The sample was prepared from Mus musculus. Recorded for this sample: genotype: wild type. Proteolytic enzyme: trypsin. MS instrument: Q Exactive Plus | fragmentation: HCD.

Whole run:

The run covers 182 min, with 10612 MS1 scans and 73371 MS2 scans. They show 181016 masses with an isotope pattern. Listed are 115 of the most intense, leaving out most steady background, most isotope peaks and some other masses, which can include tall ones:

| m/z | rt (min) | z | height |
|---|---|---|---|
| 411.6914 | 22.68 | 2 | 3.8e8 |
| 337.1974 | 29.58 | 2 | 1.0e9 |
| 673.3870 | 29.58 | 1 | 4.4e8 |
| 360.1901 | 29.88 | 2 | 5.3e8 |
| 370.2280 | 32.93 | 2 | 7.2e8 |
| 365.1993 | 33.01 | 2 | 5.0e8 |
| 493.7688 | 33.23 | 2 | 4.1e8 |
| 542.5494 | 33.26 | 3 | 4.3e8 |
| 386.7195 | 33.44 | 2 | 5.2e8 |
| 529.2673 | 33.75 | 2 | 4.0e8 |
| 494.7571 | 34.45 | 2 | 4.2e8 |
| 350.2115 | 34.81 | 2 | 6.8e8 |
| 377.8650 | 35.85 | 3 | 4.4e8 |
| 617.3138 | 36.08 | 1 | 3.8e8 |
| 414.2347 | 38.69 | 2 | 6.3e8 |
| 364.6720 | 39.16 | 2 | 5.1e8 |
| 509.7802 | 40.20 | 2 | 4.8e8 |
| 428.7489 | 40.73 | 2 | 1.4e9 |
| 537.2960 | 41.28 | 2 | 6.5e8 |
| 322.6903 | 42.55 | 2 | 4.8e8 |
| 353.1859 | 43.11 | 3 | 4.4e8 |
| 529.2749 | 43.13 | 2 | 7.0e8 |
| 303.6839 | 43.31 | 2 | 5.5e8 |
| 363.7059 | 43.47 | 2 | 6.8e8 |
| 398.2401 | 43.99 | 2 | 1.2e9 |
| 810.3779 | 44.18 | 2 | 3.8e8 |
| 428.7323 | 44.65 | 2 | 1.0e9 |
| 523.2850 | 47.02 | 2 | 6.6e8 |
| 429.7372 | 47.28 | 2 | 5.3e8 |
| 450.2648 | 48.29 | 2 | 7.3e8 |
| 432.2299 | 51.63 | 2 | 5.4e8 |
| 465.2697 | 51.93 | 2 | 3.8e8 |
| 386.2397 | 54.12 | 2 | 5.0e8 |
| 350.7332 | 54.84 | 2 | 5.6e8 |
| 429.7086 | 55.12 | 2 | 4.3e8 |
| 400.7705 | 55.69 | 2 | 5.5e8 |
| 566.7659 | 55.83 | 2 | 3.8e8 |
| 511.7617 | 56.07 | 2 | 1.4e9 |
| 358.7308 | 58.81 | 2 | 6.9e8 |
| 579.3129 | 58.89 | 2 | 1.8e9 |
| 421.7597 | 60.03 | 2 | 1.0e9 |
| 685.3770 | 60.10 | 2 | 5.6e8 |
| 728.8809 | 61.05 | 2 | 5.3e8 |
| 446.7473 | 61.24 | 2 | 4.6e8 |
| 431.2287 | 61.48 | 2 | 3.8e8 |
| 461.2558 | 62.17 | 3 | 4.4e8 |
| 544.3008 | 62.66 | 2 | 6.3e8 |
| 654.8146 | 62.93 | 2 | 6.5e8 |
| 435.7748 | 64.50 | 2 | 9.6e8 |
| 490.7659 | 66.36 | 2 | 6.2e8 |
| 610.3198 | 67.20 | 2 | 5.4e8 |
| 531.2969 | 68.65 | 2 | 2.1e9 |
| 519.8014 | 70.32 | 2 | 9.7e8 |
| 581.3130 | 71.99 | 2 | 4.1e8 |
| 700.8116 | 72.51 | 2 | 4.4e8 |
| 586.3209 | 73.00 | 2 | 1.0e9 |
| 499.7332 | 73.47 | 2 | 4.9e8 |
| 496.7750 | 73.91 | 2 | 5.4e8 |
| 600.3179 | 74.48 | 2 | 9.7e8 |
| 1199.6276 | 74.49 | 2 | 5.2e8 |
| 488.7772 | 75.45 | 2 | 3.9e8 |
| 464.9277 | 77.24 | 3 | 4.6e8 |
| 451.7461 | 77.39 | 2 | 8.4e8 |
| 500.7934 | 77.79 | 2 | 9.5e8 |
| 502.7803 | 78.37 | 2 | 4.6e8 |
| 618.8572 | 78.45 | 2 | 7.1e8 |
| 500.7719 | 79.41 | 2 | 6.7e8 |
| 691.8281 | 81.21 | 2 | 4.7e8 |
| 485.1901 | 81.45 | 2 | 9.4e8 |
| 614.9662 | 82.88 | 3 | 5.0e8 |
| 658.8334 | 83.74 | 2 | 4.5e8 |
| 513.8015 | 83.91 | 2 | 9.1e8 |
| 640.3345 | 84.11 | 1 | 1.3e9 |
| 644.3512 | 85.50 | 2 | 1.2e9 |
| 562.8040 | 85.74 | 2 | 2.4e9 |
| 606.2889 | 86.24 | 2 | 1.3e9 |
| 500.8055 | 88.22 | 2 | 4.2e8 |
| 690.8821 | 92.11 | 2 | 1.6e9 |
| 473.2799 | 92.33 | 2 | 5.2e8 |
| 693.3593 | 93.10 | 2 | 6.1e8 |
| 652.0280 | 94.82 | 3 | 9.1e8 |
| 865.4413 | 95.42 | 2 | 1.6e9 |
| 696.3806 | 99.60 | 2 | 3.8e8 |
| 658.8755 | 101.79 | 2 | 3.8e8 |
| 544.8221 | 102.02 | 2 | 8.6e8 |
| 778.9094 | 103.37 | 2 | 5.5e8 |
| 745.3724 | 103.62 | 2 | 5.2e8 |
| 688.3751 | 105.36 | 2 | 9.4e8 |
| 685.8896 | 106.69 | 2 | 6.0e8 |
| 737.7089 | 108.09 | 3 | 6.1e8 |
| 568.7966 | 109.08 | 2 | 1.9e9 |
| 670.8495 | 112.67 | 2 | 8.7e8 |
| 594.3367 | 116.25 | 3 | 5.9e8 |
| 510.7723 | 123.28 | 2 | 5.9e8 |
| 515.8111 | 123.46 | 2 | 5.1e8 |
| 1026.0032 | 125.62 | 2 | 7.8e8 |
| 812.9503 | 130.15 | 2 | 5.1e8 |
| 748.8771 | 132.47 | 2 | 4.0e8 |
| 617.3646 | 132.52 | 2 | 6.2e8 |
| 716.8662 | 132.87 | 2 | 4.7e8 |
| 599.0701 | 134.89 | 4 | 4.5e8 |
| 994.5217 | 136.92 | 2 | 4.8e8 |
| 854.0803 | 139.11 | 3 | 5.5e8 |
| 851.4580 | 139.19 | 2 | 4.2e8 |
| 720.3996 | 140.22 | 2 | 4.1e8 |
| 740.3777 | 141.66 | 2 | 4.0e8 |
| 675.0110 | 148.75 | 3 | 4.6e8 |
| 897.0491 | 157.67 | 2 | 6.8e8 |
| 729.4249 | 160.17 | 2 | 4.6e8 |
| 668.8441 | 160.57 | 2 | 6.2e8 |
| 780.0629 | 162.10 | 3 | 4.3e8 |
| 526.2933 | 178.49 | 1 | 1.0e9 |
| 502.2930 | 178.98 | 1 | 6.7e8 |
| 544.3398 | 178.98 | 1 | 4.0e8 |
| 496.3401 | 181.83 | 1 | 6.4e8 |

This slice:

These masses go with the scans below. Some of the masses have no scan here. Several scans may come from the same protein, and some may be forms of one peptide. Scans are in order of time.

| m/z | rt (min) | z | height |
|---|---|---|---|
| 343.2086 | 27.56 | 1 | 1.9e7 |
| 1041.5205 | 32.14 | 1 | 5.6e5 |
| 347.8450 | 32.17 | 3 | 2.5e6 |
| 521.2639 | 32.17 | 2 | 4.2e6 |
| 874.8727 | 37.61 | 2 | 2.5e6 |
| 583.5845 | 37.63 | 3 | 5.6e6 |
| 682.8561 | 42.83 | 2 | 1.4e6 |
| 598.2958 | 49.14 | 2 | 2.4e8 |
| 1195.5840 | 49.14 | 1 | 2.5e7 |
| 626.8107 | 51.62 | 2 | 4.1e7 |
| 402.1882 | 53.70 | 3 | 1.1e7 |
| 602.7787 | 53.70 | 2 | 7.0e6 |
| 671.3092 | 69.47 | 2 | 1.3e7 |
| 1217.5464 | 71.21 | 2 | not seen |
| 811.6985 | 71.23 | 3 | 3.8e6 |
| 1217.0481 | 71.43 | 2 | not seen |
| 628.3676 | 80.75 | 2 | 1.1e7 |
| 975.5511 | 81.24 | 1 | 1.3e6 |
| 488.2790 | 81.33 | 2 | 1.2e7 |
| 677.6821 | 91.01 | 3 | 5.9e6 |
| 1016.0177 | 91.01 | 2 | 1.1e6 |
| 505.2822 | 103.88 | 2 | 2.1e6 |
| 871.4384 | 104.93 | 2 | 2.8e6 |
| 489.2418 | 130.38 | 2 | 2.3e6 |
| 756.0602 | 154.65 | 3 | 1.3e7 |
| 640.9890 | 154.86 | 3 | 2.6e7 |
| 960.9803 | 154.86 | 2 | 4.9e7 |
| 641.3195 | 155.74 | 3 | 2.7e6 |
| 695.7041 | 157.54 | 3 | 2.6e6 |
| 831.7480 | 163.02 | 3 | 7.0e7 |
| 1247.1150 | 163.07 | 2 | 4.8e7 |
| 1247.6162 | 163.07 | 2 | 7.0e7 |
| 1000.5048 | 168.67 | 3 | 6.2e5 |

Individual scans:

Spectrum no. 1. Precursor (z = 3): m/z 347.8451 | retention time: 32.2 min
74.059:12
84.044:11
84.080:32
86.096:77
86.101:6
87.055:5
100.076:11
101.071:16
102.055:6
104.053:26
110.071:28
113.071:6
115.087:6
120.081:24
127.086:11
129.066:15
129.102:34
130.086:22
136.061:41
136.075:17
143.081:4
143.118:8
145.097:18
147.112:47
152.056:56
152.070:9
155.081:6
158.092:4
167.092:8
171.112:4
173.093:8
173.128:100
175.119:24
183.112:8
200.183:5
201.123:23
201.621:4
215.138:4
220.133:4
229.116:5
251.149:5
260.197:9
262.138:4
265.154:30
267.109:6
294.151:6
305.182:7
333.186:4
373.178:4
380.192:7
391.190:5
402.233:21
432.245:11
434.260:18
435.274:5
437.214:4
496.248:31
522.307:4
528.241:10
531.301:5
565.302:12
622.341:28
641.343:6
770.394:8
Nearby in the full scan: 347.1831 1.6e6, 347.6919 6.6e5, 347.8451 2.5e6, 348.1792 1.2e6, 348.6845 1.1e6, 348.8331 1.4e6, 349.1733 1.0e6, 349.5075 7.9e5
First choice: ATVELHEDK
How sure: high
Peak assignments: y1(2+) = 74.06, immonium E-H2O = 84.04, immonium K-NH3 = 84.08, immonium L/I = 86.10, immonium E = 102.06, immonium H = 110.07, y1-H2O = 129.10, y1-NH3 = 130.09, a2 = 145.10, y1 = 147.11, b2-H2O = 155.08, b2 = 173.09, y2 = 262.14, y3-H2O = 373.18, ELH internal = 380.19, y3 = 391.19, y4 = 528.24

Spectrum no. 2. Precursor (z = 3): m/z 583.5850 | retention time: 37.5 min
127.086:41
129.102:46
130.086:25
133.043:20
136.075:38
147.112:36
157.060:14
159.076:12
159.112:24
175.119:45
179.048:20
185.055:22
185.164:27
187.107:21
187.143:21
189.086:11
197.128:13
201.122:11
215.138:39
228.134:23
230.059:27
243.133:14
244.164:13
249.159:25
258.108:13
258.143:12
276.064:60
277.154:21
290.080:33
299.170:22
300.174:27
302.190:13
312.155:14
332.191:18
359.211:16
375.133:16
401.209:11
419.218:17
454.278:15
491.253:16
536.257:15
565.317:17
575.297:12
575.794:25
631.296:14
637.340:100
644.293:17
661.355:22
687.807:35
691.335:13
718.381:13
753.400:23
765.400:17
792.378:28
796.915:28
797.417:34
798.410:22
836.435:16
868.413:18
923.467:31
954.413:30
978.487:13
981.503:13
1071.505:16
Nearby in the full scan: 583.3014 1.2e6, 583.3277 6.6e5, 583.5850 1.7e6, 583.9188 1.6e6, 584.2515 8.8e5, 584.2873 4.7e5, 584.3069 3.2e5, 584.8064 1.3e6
First choice: C[Carbamidomethyl]N[Deamidated]VSSEGSEHSLEGQK
How sure: high
Peak assignments: y1-H2O = 129.10, y1-NH3 = 130.09, a1 = 133.04, y1 = 147.11, y2-NH3 = 258.14, b2 = 276.06, y3 = 332.19, b3 = 375.13, y10(2+) = 536.26, y12(2+) = 644.29, y6 = 661.36, y13(2+) = 687.81, y7 = 798.41, y10 = 1071.51

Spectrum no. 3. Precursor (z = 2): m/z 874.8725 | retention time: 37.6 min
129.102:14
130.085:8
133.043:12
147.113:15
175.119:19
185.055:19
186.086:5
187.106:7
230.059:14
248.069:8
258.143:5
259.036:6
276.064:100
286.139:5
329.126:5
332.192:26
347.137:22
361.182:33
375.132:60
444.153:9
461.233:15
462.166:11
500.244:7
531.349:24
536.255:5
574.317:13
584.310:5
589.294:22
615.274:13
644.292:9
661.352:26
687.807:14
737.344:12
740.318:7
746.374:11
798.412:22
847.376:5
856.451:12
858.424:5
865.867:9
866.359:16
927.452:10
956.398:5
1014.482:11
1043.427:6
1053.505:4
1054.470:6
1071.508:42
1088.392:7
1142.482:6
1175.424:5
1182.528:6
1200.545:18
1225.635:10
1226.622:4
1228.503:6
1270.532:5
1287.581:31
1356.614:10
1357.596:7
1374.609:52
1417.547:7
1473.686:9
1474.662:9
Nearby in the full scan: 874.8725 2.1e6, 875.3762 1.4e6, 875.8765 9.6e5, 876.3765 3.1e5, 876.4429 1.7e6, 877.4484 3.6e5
The same neutral mass as scan 2, at another charge and at about the same time. The peaks in common include that scan's y1, y3, y6, y7, y10, y10(2+), y12(2+) and y13(2+).
First choice: C[Carbamidomethyl]N[Deamidated]VSSEGSEHSLEGQK
How sure: very high
Peak assignments: y1-H2O = 129.10, y1-NH3 = 130.09, a1 = 133.04, y1 = 147.11, GQ internal = 186.09, VS internal = 187.11, a2 = 248.07, y2-NH3 = 258.14, b2-NH3 = 259.04, b2 = 276.06, y3 = 332.19, a3 = 347.14, b3 = 375.13, b4-H2O = 444.15, y4 = 461.23, b4 = 462.17, y10(2+) = 536.26, y5 = 574.32, y12(2+) = 644.29, y6 = 661.35, y13(2+) = 687.81, y14(2+) = 737.34, y7 = 798.41, precursor-H2O(2+) = 865.87, precursor-NH3(2+) = 866.36, y8 = 927.45, y9 = 1014.48, y10-NH3 = 1054.47, y10 = 1071.51, b10 = 1088.39, b11 = 1175.42, y11-H2O = 1182.53, y11 = 1200.55, y12 = 1287.58, y13-NH3 = 1357.60, y13 = 1374.61, b13 = 1417.55, y14 = 1473.69

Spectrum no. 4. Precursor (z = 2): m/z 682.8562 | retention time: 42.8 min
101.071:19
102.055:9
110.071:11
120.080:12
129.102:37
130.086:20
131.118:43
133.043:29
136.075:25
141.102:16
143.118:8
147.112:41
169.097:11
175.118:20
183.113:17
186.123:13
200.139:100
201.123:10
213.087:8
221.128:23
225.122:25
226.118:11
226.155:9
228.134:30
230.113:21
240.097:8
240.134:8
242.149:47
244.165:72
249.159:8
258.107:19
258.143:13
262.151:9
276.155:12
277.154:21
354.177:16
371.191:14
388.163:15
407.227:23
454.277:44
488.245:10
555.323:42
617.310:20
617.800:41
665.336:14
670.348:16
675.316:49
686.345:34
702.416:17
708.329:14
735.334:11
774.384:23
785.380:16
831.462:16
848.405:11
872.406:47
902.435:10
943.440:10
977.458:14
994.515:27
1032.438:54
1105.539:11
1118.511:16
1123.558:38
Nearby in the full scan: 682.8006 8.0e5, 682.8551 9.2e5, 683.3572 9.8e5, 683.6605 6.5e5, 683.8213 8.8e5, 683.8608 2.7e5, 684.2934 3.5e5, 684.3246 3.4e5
First choice: IQEYEK[Carbamidomethyl]QLEK
How sure: moderate
Peak assignments: immonium Q = 101.07, immonium E = 102.06, y1-H2O = 129.10, y1-NH3 = 130.09, immonium Y = 136.08, y1 = 147.11, b2-NH3 = 225.12, b2 = 242.15, y2-H2O = 258.14, y2 = 276.16, b3 = 371.19, y6-H2O(2+) = 407.23, y9-H2O(2+) = 617.31, y9-NH3(2+) = 617.80, y5 = 702.42, y6 = 831.46, b6 = 848.41, y7 = 994.52, y8-H2O = 1105.54, y8 = 1123.56

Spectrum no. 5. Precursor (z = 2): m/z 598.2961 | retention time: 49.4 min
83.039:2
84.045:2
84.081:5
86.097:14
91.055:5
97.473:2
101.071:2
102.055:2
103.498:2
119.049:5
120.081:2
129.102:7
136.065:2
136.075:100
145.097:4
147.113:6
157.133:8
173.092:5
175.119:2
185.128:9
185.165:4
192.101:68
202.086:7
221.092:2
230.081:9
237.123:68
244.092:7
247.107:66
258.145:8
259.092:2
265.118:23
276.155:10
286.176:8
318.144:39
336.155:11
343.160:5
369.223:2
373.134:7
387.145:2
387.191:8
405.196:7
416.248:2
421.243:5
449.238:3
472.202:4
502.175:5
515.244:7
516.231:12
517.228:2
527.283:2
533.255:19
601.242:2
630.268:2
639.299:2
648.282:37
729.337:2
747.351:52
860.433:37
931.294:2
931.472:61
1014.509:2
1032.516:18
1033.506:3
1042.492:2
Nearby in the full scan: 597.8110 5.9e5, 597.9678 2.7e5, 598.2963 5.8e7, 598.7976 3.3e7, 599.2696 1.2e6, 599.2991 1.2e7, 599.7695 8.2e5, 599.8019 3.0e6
First choice: YTALVDQEEK
How sure: very high
Peak assignments: immonium E-H2O = 84.05, immonium K-NH3 = 84.08, immonium L/I = 86.10, immonium Q = 101.07, immonium E = 102.06, y1-H2O = 129.10, immonium Y = 136.08, TA-CO internal = 145.10, y1 = 147.11, AL-CO internal = 157.13, TA internal = 173.09, AL internal = 185.13, a2 = 237.12, DQ internal = 244.09, b2-H2O = 247.11, y2-H2O = 258.15, EE internal = 259.09, b2 = 265.12, y2 = 276.16, TAL internal = 286.18, b3-H2O = 318.14, b3 = 336.16, VDQ internal = 343.16, DQE internal = 373.13, y3 = 405.20, a4 = 421.24, b4 = 449.24, VDQE internal = 472.20, DQEE internal = 502.18, y4-H2O = 515.24, y4-NH3 = 516.23, y4 = 533.26, y5-H2O = 630.27, y5 = 648.28, y6-H2O = 729.34, y6 = 747.35, y7 = 860.43, y8 = 931.47, y9-H2O = 1014.51, y9 = 1032.52

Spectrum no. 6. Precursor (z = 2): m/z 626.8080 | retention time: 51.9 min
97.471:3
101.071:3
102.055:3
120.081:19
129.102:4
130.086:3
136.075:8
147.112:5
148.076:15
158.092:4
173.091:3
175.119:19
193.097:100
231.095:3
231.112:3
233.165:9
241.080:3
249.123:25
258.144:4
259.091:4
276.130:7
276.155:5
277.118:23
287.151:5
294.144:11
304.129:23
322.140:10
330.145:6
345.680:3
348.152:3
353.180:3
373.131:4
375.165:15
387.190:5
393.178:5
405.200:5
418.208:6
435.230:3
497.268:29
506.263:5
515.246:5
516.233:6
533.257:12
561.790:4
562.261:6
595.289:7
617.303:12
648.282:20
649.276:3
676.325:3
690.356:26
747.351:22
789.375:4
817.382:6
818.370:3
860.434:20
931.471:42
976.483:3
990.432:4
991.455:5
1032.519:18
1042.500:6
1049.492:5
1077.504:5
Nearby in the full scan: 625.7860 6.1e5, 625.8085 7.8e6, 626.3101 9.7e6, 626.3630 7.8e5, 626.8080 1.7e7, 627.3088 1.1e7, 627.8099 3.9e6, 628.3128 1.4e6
Compared with scan 5, the neutral mass is about 57.02 Da heavier. Recurring here: scan 5's y2, y3, y4, y5, y6, y7, y8 and y9. Shifted by that mass: scan 5's b2 to 322.14, b3 to 393.18, b4 to 506.26.
First choice: [Carbamidomethyl]-YTALVDQEEK
How sure: high
Peak assignments: immonium Q = 101.07, immonium E = 102.06, y1-H2O = 129.10, y1-NH3 = 130.09, immonium Y = 136.08, y1 = 147.11, TA internal = 173.09, a1 = 193.10, EE-CO internal = 231.10, EE-H2O internal = 241.08, y2-H2O = 258.14, EE internal = 259.09, y2 = 276.16, a2 = 294.14, b2-H2O = 304.13, b2 = 322.14, b3-H2O = 375.17, y3-H2O = 387.19, b3 = 393.18, y3 = 405.20, b4 = 506.26, y4-H2O = 515.25, y4-NH3 = 516.23, y4 = 533.26, y5 = 648.28, y6 = 747.35, y7 = 860.43, y8 = 931.47, y9 = 1032.52

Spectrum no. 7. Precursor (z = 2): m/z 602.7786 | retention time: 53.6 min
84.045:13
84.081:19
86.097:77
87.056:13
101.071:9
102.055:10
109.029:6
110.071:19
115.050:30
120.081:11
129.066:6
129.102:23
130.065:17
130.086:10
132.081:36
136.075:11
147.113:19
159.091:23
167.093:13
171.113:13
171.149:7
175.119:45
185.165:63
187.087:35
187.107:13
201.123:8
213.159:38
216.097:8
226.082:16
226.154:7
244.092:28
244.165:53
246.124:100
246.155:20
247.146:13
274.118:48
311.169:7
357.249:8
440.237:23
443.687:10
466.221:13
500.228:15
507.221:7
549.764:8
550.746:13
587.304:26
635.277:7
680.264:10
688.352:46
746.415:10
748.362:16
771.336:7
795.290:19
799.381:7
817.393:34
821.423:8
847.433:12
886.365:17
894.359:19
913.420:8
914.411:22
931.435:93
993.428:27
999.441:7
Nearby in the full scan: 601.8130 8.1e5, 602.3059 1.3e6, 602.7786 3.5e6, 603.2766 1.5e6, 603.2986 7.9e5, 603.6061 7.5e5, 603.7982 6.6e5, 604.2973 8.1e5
First choice: SWNETFH[Carbamidomethyl]AR
How sure: high
Peak assignments: immonium E-H2O = 84.05, immonium N = 87.06, immonium E = 102.06, immonium H = 110.07, immonium F = 120.08, immonium W = 159.09, y1 = 175.12, NE-CO internal = 216.10, NE-H2O internal = 226.08, NE internal = 244.09, a2 = 246.12, y2 = 246.16, b2 = 274.12, y3 = 440.24, y7(2+) = 466.22, y8-NH3(2+) = 550.75, y4 = 587.30, y5 = 688.35, y6-H2O = 799.38, y6 = 817.39, y7-H2O = 913.42, y7-NH3 = 914.41, y7 = 931.44

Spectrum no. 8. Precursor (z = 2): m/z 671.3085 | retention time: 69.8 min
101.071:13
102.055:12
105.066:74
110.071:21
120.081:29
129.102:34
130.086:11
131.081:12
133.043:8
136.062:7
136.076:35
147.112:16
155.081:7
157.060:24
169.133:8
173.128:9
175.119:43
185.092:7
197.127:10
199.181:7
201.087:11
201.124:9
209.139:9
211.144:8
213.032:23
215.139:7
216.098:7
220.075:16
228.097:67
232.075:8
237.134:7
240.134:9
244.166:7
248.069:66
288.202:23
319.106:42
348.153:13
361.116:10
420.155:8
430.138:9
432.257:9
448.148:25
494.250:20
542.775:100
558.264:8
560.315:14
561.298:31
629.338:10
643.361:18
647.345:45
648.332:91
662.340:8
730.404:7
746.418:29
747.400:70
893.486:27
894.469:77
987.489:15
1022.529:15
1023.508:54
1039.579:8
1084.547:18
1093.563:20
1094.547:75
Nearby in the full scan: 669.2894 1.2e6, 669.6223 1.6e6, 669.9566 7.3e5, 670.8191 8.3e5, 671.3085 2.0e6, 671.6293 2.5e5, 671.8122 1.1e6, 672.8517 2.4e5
First choice: SC[Carbamidomethyl]AEFVSGSQ[Deamidated]LR
How sure: high
Peak assignments: immonium E = 102.06, immonium F = 120.08, immonium C(cam) = 133.04, y1 = 175.12, AE internal = 201.09, a2 = 220.08, C[Carbamidomethyl]A internal = 232.08, b2 = 248.07, y2 = 288.20, b3 = 319.11, AEF internal = 348.15, C[Carbamidomethyl]AE internal = 361.12, a4 = 420.16, b4-H2O = 430.14, b4 = 448.15, y5 = 561.30, y6 = 648.33, y7 = 747.40, y8 = 894.47, y9 = 1023.51, y10 = 1094.55

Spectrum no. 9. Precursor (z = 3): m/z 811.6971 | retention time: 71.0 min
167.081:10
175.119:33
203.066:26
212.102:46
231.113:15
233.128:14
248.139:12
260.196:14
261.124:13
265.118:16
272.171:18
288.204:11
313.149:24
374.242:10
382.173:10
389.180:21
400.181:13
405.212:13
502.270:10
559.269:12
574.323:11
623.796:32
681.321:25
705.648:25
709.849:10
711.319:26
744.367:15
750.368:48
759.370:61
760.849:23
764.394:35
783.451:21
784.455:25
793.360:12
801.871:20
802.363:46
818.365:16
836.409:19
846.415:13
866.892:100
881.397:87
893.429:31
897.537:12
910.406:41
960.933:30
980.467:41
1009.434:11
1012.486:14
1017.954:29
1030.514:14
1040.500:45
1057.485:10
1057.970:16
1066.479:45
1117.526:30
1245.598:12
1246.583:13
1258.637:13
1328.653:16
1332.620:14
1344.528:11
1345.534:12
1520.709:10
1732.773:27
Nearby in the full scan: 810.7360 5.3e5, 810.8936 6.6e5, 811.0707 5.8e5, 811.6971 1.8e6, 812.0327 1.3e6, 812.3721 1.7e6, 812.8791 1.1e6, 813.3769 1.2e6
First choice: SDVPNTSPN[Deamidated]STSQHVAEFETER
How sure: very high
Peak assignments: y1 = 175.12, b2 = 203.07, PN internal = 212.10, PNT internal = 313.15, PNTS internal = 400.18, y3 = 405.21, y9(2+) = 559.27, y5 = 681.32, y19(3+) = 711.32, y13(2+) = 760.85, y14(2+) = 818.37, y15(2+) = 866.89, y7 = 881.40, y16(2+) = 910.41, y17(2+) = 960.93, y8 = 980.47, y18-NH3(2+) = 1009.43, y18(2+) = 1017.95, y19-H2O(2+) = 1057.49, y19-NH3(2+) = 1057.97, y19(2+) = 1066.48, y9 = 1117.53, y10 = 1245.60, y11 = 1332.62, y13 = 1520.71, y15 = 1732.77

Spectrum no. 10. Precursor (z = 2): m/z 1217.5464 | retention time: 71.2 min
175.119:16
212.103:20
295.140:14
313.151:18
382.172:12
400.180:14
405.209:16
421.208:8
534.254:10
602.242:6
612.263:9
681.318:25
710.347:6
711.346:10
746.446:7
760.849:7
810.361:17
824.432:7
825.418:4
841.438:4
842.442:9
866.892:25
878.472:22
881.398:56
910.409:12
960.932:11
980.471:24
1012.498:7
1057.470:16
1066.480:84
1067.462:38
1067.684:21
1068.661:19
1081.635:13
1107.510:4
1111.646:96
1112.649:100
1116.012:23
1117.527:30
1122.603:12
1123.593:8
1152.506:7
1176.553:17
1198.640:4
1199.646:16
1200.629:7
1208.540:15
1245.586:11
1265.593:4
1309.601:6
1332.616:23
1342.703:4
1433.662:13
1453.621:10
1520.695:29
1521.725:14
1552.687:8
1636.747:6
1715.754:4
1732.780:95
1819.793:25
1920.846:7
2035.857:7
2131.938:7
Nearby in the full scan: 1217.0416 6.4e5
First choice: SDVPNTSPN[Deamidated]STSQHVAEFETER isolated at M+1
How sure: high
Peak assignments: y1 = 175.12, PN internal = 212.10, PNT-H2O internal = 295.14, PNT internal = 313.15, PNTS internal = 400.18, y3 = 405.21, y4 = 534.25, PNTSPN[Deamidated] internal = 612.26, y5 = 681.32, y13(2+) = 760.85, y6 = 810.36, y15(2+) = 866.89, y7 = 881.40, y16(2+) = 910.41, y17(2+) = 960.93, y8 = 980.47, y19-H2O(2+) = 1057.47, y19(2+) = 1066.48, y20-NH3(2+) = 1107.51, y20(2+) = 1116.01, y9 = 1117.53, precursor-NH3(2+) = 1208.54, y10 = 1245.59, y11 = 1332.62, y12 = 1433.66, b14 = 1453.62, y13 = 1520.70, b15 = 1552.69, y15-NH3 = 1715.75, y15 = 1732.78, y16 = 1819.79, y17 = 1920.85, y19 = 2131.94

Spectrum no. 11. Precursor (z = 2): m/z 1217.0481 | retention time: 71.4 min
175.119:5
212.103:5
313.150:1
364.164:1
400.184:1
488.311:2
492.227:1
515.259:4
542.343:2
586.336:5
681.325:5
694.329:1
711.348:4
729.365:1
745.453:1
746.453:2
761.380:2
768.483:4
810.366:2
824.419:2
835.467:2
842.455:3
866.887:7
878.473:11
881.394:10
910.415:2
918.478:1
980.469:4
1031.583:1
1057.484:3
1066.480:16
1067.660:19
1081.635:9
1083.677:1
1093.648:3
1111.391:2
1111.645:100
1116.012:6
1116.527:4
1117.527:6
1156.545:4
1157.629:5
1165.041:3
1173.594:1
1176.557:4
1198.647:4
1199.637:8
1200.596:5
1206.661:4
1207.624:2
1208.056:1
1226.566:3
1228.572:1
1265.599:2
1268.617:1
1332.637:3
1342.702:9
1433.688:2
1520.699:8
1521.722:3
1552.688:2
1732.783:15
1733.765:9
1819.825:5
Same neutral mass as scan 9, at another charge and at about the same time. Recurring here: scan 9's y8, y9, y11, y13, y15, y15(2+), y16(2+) and y19(2+).
First choice: SDVPNTSPN[Deamidated]STSQHVAEFETER
How sure: very high
Peak assignments: y1 = 175.12, PNT internal = 313.15, PNTS internal = 400.18, y5 = 681.33, y6 = 810.37, y15(2+) = 866.89, y7 = 881.39, y16(2+) = 910.42, y8 = 980.47, y19-H2O(2+) = 1057.48, y19(2+) = 1066.48, y20(2+) = 1116.01, y9 = 1117.53, precursor-H2O(2+) = 1208.06, y10-NH3 = 1228.57, y11 = 1332.64, y12 = 1433.69, y13 = 1520.70, b15 = 1552.69, y15 = 1732.78, y16 = 1819.83

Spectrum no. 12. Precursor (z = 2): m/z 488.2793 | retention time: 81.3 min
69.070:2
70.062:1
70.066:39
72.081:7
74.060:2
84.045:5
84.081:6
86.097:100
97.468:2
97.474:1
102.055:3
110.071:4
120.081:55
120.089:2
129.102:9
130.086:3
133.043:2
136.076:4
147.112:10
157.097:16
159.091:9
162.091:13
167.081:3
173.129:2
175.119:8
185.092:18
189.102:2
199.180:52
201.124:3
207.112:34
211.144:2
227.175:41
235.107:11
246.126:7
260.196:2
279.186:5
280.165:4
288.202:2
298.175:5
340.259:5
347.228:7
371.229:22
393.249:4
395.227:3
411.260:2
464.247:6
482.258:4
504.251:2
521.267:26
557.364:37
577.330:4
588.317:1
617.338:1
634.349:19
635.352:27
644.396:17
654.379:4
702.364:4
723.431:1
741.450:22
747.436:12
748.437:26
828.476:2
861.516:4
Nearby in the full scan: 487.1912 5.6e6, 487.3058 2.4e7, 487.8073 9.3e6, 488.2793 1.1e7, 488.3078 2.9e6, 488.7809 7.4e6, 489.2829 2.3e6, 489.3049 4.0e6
First choice: FSPSPLSIK
How sure: very high
Peak assignments: immonium P = 70.07, immonium K-NH3 = 84.08, immonium L/I = 86.10, immonium F = 120.08, y1-H2O = 129.10, y1-NH3 = 130.09, y1 = 147.11, SP-CO internal = 157.10, SP-H2O internal = 167.08, LS-CO internal = 173.13, SP internal = 185.09, LS internal = 201.12, a2 = 207.11, PL internal = 211.14, b2 = 235.11, y2 = 260.20, y5(2+) = 279.19, SPL-H2O internal = 280.17, SPL internal = 298.18, y3 = 347.23, y7(2+) = 371.23, PSPL internal = 395.23, PLSI internal = 411.26, PSPLS internal = 482.26, y5 = 557.36, y6 = 644.40, y7-H2O = 723.43, y7 = 741.45, y8 = 828.48
Likely co-fragmented peptide: LLIIGTTSR [z=2] - y1 = 175.12, b2 = 227.18, b3 = 340.26, y4 = 464.25, y5 = 521.27, y6 = 634.35, y7 = 747.44

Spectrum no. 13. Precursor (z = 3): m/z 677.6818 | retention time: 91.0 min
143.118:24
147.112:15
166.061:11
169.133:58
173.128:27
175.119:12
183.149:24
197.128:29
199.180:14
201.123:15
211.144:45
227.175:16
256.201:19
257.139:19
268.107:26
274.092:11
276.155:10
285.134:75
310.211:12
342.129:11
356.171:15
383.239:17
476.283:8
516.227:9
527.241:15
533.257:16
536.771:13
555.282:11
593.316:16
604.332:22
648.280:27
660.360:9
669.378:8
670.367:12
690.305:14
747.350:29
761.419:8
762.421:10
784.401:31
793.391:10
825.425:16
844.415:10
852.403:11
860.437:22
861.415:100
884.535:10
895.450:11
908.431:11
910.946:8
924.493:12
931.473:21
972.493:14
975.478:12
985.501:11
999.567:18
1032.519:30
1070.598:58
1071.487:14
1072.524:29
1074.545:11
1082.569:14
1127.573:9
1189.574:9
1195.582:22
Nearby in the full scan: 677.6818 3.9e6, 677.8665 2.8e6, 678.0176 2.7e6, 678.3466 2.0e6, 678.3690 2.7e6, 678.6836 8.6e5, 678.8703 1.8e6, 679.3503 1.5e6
Relative to scan 6, this peptide measures about 778.42 Da heavier. The peaks in common include scan 6's y1, y2, y4, y5, y6, y7, y8 and y9.
First choice: IPVPEDK[Carbamidomethyl]YTALVDQEEK
How sure: low
Runners-up: IPVPE[Carbamidomethyl]DKYTALVDQEEK (very low); IPVPED[Carbamidomethyl]KYTALVDQEEK (very low)
Peak assignments (top candidate): y1 = 147.11, a2 = 183.15, b2 = 211.14, y2 = 276.16, b3 = 310.21, PED internal = 342.13, y4-NH3 = 516.23, PEDK[Carbamidomethyl] internal = 527.24, y4 = 533.26, y5 = 648.28, PEDK[Carbamidomethyl]Y internal = 690.31, y6 = 747.35, y14-H2O(2+) = 852.40, y7 = 860.44, y14(2+) = 861.42, y15(2+) = 910.95, y8 = 931.47, y9 = 1032.52, y10 = 1195.58

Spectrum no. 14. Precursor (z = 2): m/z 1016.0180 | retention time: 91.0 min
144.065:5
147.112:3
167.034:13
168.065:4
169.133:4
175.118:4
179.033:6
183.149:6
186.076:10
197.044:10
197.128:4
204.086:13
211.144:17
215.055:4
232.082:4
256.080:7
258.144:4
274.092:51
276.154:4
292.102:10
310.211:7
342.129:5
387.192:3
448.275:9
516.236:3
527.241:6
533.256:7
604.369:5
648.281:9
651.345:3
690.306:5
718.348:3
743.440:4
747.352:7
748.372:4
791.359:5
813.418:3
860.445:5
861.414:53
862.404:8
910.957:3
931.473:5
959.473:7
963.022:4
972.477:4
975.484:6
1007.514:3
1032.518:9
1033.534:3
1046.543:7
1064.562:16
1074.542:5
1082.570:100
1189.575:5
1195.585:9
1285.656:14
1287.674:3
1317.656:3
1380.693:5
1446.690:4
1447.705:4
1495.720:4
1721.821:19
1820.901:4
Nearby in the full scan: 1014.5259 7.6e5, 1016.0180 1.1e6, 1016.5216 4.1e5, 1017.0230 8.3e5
Compared with scan 6, the neutral mass is about 778.42 Da heavier. Recurring here: scan 6's y1, y2, y4, y5, y6, y7, y8 and y9.
First choice: IPVPEDK[Carbamidomethyl]YTALVDQEEK
How sure: high
Peak assignments: y1 = 147.11, PV-CO internal = 169.13, a2 = 183.15, PV internal = 197.13, b2 = 211.14, y2-H2O = 258.14, y2 = 276.15, b3 = 310.21, PED internal = 342.13, y3-H2O = 387.19, y4-NH3 = 516.24, y4 = 533.26, y5 = 648.28, b6 = 651.35, PEDK[Carbamidomethyl]Y internal = 690.31, y6 = 747.35, y12(2+) = 748.37, PEDK[Carbamidomethyl]YT internal = 791.36, y7 = 860.45, y14(2+) = 861.41, y15(2+) = 910.96, y8 = 931.47, y16(2+) = 959.47, precursor-NH3(2+) = 1007.51, y9 = 1032.52, y10 = 1195.59, y11 = 1380.69, y12 = 1495.72, y14 = 1721.82, y15 = 1820.90

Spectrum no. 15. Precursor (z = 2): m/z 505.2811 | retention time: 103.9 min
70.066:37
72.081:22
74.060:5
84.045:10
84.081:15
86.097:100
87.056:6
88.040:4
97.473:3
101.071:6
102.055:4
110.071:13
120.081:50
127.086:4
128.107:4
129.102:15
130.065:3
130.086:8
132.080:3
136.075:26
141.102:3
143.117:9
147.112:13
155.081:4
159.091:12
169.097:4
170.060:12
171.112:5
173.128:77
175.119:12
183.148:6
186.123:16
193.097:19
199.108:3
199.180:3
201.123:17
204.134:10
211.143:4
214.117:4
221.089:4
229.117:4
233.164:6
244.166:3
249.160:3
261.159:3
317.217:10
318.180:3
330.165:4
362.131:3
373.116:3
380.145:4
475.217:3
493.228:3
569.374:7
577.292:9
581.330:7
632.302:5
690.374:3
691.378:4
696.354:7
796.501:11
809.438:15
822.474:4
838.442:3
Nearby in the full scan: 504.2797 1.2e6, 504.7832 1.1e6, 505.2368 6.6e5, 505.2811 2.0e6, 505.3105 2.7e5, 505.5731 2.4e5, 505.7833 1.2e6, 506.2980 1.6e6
First choice: SILDTYLGK
How sure: very high
Peak assignments: immonium T = 74.06, immonium K-NH3 = 84.08, immonium L/I = 86.10, immonium D = 88.04, y1-H2O = 129.10, y1-NH3 = 130.09, immonium Y = 136.08, LG-CO internal = 143.12, y1 = 147.11, LG internal = 171.11, a2 = 173.13, y2-H2O = 186.12, b2 = 201.12, y2 = 204.13, LD internal = 229.12, y3 = 317.22, LDT internal = 330.17, DTY-H2O internal = 362.13, DTY internal = 380.15, LDTY internal = 493.23, y5 = 581.33, y6 = 696.35, y7 = 809.44

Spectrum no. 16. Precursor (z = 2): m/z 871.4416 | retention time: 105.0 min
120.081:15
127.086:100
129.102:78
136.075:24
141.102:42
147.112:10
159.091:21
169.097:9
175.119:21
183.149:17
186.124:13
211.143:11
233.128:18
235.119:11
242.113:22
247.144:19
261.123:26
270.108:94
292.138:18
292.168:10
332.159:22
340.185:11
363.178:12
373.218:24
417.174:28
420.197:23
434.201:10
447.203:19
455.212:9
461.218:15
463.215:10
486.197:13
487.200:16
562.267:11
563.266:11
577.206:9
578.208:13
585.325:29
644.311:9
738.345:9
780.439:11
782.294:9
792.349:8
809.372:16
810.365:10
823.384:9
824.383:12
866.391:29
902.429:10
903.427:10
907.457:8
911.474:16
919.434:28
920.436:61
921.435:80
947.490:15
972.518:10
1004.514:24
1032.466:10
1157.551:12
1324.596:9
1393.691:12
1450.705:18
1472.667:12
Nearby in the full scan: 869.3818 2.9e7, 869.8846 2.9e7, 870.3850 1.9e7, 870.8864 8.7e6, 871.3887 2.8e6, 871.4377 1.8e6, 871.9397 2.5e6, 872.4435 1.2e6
First choice: KYPYWPH[Carbamidomethyl]QPIENL
How sure: low
Peak assignments: immonium Y = 136.08, immonium W = 159.09, b2 = 292.17, y5 = 585.33, y7 = 907.46, y8 = 1004.51, b8 = 1157.55, y11 = 1450.71

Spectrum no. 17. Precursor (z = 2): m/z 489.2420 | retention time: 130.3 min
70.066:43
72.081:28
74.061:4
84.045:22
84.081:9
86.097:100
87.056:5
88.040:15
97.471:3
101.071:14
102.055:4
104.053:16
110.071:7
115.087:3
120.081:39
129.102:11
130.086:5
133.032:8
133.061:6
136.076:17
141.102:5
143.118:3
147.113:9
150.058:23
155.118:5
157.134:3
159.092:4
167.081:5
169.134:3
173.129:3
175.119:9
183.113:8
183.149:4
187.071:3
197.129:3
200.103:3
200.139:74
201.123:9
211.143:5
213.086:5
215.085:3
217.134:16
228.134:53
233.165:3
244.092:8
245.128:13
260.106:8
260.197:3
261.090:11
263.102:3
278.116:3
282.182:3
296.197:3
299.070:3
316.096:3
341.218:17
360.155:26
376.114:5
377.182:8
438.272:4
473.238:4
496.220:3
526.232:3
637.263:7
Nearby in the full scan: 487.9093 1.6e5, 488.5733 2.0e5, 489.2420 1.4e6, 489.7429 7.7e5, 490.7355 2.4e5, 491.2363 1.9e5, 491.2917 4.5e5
First choice: NIIPFDQM
How sure: high
Peak assignments: immonium P = 70.07, immonium Q-NH3 = 84.05, immonium L/I = 86.10, a1 = 87.06, immonium D = 88.04, immonium Q = 101.07, immonium M = 104.05, immonium F = 120.08, y1 = 150.06, IP-CO internal = 183.15, a2 = 200.14, IP internal = 211.14, PF-CO internal = 217.13, b2 = 228.13, DQ internal = 244.09, PF internal = 245.13, y2-H2O = 260.11, y2-NH3 = 261.09, FD internal = 263.10, y2 = 278.12, b3 = 341.22, PFD internal = 360.16, y3-NH3 = 376.11, b4 = 438.27, IPFD internal = 473.24, y5 = 637.26

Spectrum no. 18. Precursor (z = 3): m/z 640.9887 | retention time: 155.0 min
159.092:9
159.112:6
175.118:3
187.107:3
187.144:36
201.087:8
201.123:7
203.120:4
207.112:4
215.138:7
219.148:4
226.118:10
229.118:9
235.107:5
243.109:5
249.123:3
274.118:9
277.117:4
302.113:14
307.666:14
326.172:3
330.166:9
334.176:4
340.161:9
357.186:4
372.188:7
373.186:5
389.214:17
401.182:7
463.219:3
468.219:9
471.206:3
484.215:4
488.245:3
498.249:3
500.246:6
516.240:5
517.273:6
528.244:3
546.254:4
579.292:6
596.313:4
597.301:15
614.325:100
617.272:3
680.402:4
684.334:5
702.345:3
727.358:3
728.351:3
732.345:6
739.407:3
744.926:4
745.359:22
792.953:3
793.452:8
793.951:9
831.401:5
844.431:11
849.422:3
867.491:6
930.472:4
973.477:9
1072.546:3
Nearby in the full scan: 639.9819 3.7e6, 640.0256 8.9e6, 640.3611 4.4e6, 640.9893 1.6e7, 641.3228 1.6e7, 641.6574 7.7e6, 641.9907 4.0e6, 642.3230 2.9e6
First choice: TIDWVSFVEVMPQNQK
How sure: very high
Peak assignments: immonium W = 159.09, VS-CO internal = 159.11, VS internal = 187.11, a2 = 187.14, ID-CO internal = 201.12, SF-CO internal = 207.11, b2 = 215.14, PQ internal = 226.12, ID internal = 229.12, SF internal = 235.11, QN internal = 243.11, DW-CO internal = 274.12, DW internal = 302.11, y5(2+) = 307.67, b3 = 330.17, VSF internal = 334.18, PQN internal = 340.16, y3-NH3 = 372.19, y6(2+) = 373.19, y3 = 389.21, DWV internal = 401.18, SFVE internal = 463.22, PQNQ internal = 468.22, y4-NH3 = 500.25, b4 = 516.24, y4 = 517.27, b5-H2O = 597.30, y5 = 614.33, b6-H2O = 684.33, b6 = 702.35, y6 = 745.36, b7-H2O = 831.40, y7 = 844.43, b8-H2O = 930.47, y8 = 973.48, y9 = 1072.55

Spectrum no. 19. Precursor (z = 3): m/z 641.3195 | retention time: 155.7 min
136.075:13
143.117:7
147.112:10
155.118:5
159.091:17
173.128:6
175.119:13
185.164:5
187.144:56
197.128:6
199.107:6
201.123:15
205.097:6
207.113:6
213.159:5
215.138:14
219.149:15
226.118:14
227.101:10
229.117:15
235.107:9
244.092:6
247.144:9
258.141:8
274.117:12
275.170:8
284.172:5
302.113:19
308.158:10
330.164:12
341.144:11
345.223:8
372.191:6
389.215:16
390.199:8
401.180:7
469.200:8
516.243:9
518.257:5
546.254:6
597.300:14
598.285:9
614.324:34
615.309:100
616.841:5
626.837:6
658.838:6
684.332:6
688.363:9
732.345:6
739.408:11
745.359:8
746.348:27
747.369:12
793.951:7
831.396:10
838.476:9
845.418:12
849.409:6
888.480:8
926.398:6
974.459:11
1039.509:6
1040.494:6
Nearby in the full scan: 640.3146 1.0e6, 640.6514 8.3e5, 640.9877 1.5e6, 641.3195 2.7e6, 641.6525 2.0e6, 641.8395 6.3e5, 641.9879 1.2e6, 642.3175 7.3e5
Compared with scan 18, this peptide measures about 0.99 Da heavier. Recurring here: scan 18's b2, b3, b4 and y3. Moved by the same mass, divided by the ion's charge: that scan's y4 to 518.26, y5(2+) to 308.16, y6 to 746.35, y7 to 845.42, y8 to 974.46.
First choice: TIDWVSFVEVMPQ[Deamidated]NQK
How sure: moderate
Runners-up: TIDWVSFVEVMPQN[Deamidated]QK (very low)
Peak assignments (top candidate): y1 = 147.11, immonium W = 159.09, a2 = 187.14, b2-H2O = 197.13, PQ[Deamidated]-CO internal = 199.11, ID-CO internal = 201.12, SF-CO internal = 207.11, b2 = 215.14, FV-CO internal = 219.15, PQ[Deamidated] internal = 227.10, ID internal = 229.12, SF internal = 235.11, Q[Deamidated]N internal = 244.09, FV internal = 247.14, y2-NH3 = 258.14, DW-CO internal = 274.12, y2 = 275.17, DW internal = 302.11, y5(2+) = 308.16, b3 = 330.16, PQ[Deamidated]N internal = 341.14, y3-NH3 = 372.19, y3 = 389.22, DWV internal = 401.18, PQ[Deamidated]NQ internal = 469.20, b4 = 516.24, y4 = 518.26, b5-H2O = 597.30, y5-NH3 = 598.29, b5 = 615.31, b6-H2O = 684.33, y6 = 746.35, b7-H2O = 831.40, y7 = 845.42, b7 = 849.41, y8 = 974.46

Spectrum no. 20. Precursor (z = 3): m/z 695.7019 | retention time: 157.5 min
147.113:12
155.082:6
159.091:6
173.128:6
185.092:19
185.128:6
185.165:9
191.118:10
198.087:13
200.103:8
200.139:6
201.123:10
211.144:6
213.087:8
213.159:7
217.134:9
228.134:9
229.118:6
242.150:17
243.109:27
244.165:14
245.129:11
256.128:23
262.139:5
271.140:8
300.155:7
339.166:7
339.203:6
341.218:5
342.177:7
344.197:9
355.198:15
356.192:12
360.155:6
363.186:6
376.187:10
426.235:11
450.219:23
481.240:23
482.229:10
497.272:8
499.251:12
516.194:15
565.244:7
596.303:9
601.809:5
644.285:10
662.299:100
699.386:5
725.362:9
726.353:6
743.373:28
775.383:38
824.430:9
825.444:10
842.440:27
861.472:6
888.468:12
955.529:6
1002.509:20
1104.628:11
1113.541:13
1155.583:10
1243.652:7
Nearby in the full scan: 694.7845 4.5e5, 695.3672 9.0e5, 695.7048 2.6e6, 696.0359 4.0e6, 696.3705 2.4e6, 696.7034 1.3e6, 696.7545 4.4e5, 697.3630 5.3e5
First choice: QAALDPFVLQNLLPN[Deamidated]STDK
How sure: very high
Peak assignments: y1 = 147.11, DP-CO internal = 185.09, AL internal = 185.13, VL-CO internal = 185.17, b2 = 200.10, NL-CO internal = 200.14, LD-CO internal = 201.12, LP internal = 211.14, DP internal = 213.09, VL internal = 213.16, PF-CO internal = 217.13, NL internal = 228.13, LD internal = 229.12, LQ internal = 242.15, QN internal = 243.11, PF internal = 245.13, y2 = 262.14, b3 = 271.14, ALD internal = 300.16, VLQ internal = 341.22, PFV internal = 344.20, LQN internal = 356.19, DPF internal = 360.16, y3 = 363.19, y4 = 450.22, b5-H2O = 481.24, b5-NH3 = 482.23, b5 = 499.25, PN[Deamidated]STD internal = 516.19, y5 = 565.24, b6 = 596.30, y6-H2O = 644.29, y6 = 662.30, PFVLQN internal = 699.39, b7-H2O = 725.36, b7 = 743.37, y7 = 775.38, b8-H2O = 824.43, b8 = 842.44, y8 = 888.47, b9 = 955.53, y9 = 1002.51, y10-NH3 = 1113.54, y11 = 1243.65

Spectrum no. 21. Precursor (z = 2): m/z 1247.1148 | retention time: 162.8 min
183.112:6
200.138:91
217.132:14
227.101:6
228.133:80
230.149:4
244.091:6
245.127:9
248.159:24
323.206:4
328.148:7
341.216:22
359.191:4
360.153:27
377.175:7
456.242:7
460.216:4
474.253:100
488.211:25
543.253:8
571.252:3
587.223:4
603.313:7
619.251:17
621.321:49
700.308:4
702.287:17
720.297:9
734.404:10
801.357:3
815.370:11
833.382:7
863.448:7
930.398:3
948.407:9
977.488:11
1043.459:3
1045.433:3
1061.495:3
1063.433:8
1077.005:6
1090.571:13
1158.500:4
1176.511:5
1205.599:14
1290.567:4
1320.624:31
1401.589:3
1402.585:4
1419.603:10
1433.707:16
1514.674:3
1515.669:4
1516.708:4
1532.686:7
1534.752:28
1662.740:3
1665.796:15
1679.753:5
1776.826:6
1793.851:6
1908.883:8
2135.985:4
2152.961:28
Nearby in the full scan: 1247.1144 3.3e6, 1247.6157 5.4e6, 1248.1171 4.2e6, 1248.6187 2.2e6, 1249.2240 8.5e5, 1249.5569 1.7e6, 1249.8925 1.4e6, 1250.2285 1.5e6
Against scan 17, the neutral mass is about 1515.75 Da heavier. The peaks in common include that scan's b2 and b3. Moved by the same mass: scan 17's y1 to 1665.80 (y14 here), y2 to 1793.85 (y15 here).
First choice: NIIPFDQMTIDDLNEIFPETK
How sure: very high
Peak assignments: a2 = 200.14, PF-CO internal = 217.13, PE internal = 227.10, b2 = 228.13, y2-H2O = 230.15, DQ internal = 244.09, PF internal = 245.13, y2 = 248.16, b3-H2O = 323.21, PET internal = 328.15, b3 = 341.22, y3-H2O = 359.19, PFD internal = 360.15, y4-H2O = 456.24, y4 = 474.25, PFDQ internal = 488.21, PFDQM internal = 619.25, y5 = 621.32, PFDQMT internal = 720.30, y6 = 734.40, y7 = 863.45, y8 = 977.49, y18(2+) = 1077.01, y9 = 1090.57, y10 = 1205.60, y11 = 1320.62, y12 = 1433.71, y13 = 1534.75, y14 = 1665.80, y15-NH3 = 1776.83, y15 = 1793.85, y16 = 1908.88, y18-NH3 = 2135.99

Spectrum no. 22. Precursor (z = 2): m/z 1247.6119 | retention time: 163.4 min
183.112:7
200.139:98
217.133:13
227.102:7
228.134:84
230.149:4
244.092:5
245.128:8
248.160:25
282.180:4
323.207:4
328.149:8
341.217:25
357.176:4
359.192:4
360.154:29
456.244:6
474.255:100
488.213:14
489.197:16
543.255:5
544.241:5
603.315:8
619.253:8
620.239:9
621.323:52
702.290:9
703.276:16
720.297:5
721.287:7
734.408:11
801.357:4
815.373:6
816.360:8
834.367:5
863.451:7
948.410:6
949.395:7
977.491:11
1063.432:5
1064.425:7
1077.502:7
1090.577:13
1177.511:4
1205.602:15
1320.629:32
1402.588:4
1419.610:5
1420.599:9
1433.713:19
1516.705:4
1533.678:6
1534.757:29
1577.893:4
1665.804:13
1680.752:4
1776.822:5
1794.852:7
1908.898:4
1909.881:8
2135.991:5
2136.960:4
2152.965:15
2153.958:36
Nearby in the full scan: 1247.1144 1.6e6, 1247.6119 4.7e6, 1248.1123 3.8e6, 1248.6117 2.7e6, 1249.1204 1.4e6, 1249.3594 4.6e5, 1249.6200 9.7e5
Against scan 21, the neutral mass is about 0.99 Da heavier. Recurring here: scan 21's y7, y8, y9, y10, y11, y12, y13 and y14. Moved by the same mass, divided by the ion's charge: scan 21's y15 to 1794.85, y16 to 1909.88, y18(2+) to 1077.50.
First choice: NIIPFDQ[Deamidated]MTIDDLNEIFPETK
How sure: very high
Peak assignments: a2 = 200.14, PF-CO internal = 217.13, PE internal = 227.10, b2 = 228.13, y2-H2O = 230.15, NE internal = 244.09, PF internal = 245.13, y2 = 248.16, b3-H2O = 323.21, PET internal = 328.15, b3 = 341.22, LNE internal = 357.18, y3-H2O = 359.19, PFD internal = 360.15, y4-H2O = 456.24, y4 = 474.26, PFDQ[Deamidated] internal = 489.20, PFDQ[Deamidated]M internal = 620.24, y5 = 621.32, PFDQ[Deamidated]MT internal = 721.29, y6 = 734.41, y7 = 863.45, y8 = 977.49, y18(2+) = 1077.50, y9 = 1090.58, y10 = 1205.60, y11 = 1320.63, y12 = 1433.71, y13 = 1534.76, y14 = 1665.80, y15-H2O = 1776.82, y15 = 1794.85, y16 = 1909.88, y18-H2O = 2135.99, y18-NH3 = 2136.96

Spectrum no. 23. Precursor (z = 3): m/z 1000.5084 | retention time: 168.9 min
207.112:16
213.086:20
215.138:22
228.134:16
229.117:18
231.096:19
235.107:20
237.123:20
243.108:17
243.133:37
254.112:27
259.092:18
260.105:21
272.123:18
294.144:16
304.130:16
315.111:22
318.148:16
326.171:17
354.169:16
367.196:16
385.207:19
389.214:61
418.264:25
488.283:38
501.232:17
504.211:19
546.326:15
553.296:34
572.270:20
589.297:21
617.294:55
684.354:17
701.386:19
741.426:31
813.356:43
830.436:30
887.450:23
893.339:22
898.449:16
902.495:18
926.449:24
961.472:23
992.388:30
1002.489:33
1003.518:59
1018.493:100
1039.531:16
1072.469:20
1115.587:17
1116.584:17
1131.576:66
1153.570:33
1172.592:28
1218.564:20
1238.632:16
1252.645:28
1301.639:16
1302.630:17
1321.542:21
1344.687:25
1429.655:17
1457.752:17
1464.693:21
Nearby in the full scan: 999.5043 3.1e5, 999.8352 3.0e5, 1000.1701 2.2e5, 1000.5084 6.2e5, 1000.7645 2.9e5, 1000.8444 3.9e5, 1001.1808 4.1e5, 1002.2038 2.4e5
First choice: GM[Oxidation]VEALPDGLSVEDILNVLGMENVVNQK
How sure: high
Peak assignments: b3 = 304.13, LPD internal = 326.17, y3 = 389.21, y4 = 488.28, y9-NH3(2+) = 501.23, b5 = 504.21, b6-CH4SO = 553.30, a6 = 589.30, b6 = 617.29, y6 = 701.39, y7 = 830.44, y8 = 961.47, y9 = 1018.49, y10 = 1131.58, y12 = 1344.69, b14 = 1429.66, y13 = 1457.75

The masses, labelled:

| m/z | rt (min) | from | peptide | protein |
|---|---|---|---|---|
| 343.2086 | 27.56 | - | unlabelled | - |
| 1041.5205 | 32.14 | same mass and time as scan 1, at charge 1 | ATVELHEDK | Pdk3 |
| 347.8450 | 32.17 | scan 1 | ATVELHEDK | Pdk3 |
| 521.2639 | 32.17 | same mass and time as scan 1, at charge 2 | ATVELHEDK | Pdk3 |
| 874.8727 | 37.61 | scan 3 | C[Carbamidomethyl]N[Deamidated]VSSEGSEHSLEGQK | Ptprz1 |
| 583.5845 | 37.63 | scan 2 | C[Carbamidomethyl]N[Deamidated]VSSEGSEHSLEGQK | Ptprz1 |
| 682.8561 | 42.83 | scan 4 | IQEYEK[Carbamidomethyl]QLEK (uncertain) | Atp5pd, if the peptide is right |
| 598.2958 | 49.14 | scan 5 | YTALVDQEEK | Atp5pd |
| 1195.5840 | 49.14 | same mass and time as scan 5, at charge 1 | YTALVDQEEK | Atp5pd |
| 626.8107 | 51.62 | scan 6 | [Carbamidomethyl]-YTALVDQEEK | Atp5pd |
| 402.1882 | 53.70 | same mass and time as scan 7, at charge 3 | SWNETFH[Carbamidomethyl]AR | Atp5pd |
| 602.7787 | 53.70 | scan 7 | SWNETFH[Carbamidomethyl]AR | Atp5pd |
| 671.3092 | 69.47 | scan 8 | SC[Carbamidomethyl]AEFVSGSQ[Deamidated]LR | Atp5pd |
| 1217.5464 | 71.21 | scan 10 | SDVPNTSPN[Deamidated]STSQHVAEFETER isolated at M+1 | Ptprz1 |
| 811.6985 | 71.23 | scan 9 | SDVPNTSPN[Deamidated]STSQHVAEFETER | Ptprz1 |
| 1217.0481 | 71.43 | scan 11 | SDVPNTSPN[Deamidated]STSQHVAEFETER | Ptprz1 |
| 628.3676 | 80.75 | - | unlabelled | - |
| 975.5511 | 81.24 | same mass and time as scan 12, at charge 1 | FSPSPLSIK | Pdk3 |
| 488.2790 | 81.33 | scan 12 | FSPSPLSIK | Pdk3 |
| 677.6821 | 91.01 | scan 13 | IPVPEDK[Carbamidomethyl]YTALVDQEEK (uncertain) | Atp5pd, if the peptide is right |
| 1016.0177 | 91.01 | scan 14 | IPVPEDK[Carbamidomethyl]YTALVDQEEK | Atp5pd |
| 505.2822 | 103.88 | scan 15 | SILDTYLGK | Cct8 |
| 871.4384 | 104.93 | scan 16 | KYPYWPH[Carbamidomethyl]QPIENL (only a guess) | Atp5pd, if the peptide is right |
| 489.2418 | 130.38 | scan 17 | NIIPFDQM | Atp5pd |
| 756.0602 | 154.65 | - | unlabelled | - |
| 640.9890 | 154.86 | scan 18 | TIDWVSFVEVMPQNQK | Atp5pd |
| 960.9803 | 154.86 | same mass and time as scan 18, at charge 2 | TIDWVSFVEVMPQNQK | Atp5pd |
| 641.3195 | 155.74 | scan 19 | TIDWVSFVEVMPQ[Deamidated]NQK (site uncertain) | Atp5pd |
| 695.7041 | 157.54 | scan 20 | QAALDPFVLQNLLPN[Deamidated]STDK | Ptprz1 |
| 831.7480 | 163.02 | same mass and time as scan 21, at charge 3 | NIIPFDQMTIDDLNEIFPETK | Atp5pd |
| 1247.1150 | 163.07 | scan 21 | NIIPFDQMTIDDLNEIFPETK | Atp5pd |
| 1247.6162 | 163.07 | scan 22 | NIIPFDQ[Deamidated]MTIDDLNEIFPETK | Atp5pd |
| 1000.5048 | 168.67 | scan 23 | GM[Oxidation]VEALPDGLSVEDILNVLGMENVVNQK | Scg2 |

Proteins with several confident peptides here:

- Scans 1 and 12: 2 peptides of [Pyruvate dehydrogenase (acetyl-transferring)] kinase isozyme 3, mitochondrial (Pdk3, Q922H2). These scans cover residues 22-30 and 255-263 of its 415 residues.
- Scans 2, 3, 9, 10, 11 and 20: 3 peptides of Receptor-type tyrosine-protein phosphatase zeta (Ptprz1, B9EKR1). These scans cover residues 133-148, 209-227 and 493-514 of its 2312 residues.
- Scans 5, 6, 7, 8, 14, 17, 18, 19, 21 and 22: 7 peptides of ATP synthase peripheral stalk subunit d, mitochondrial (Atp5pd, Q9DCX2). These scans cover residues 10-25, 33-41, 79-95, 100-111 and 124-144 of its 161 residues. Scans 4, 13 and 16 may belong here too.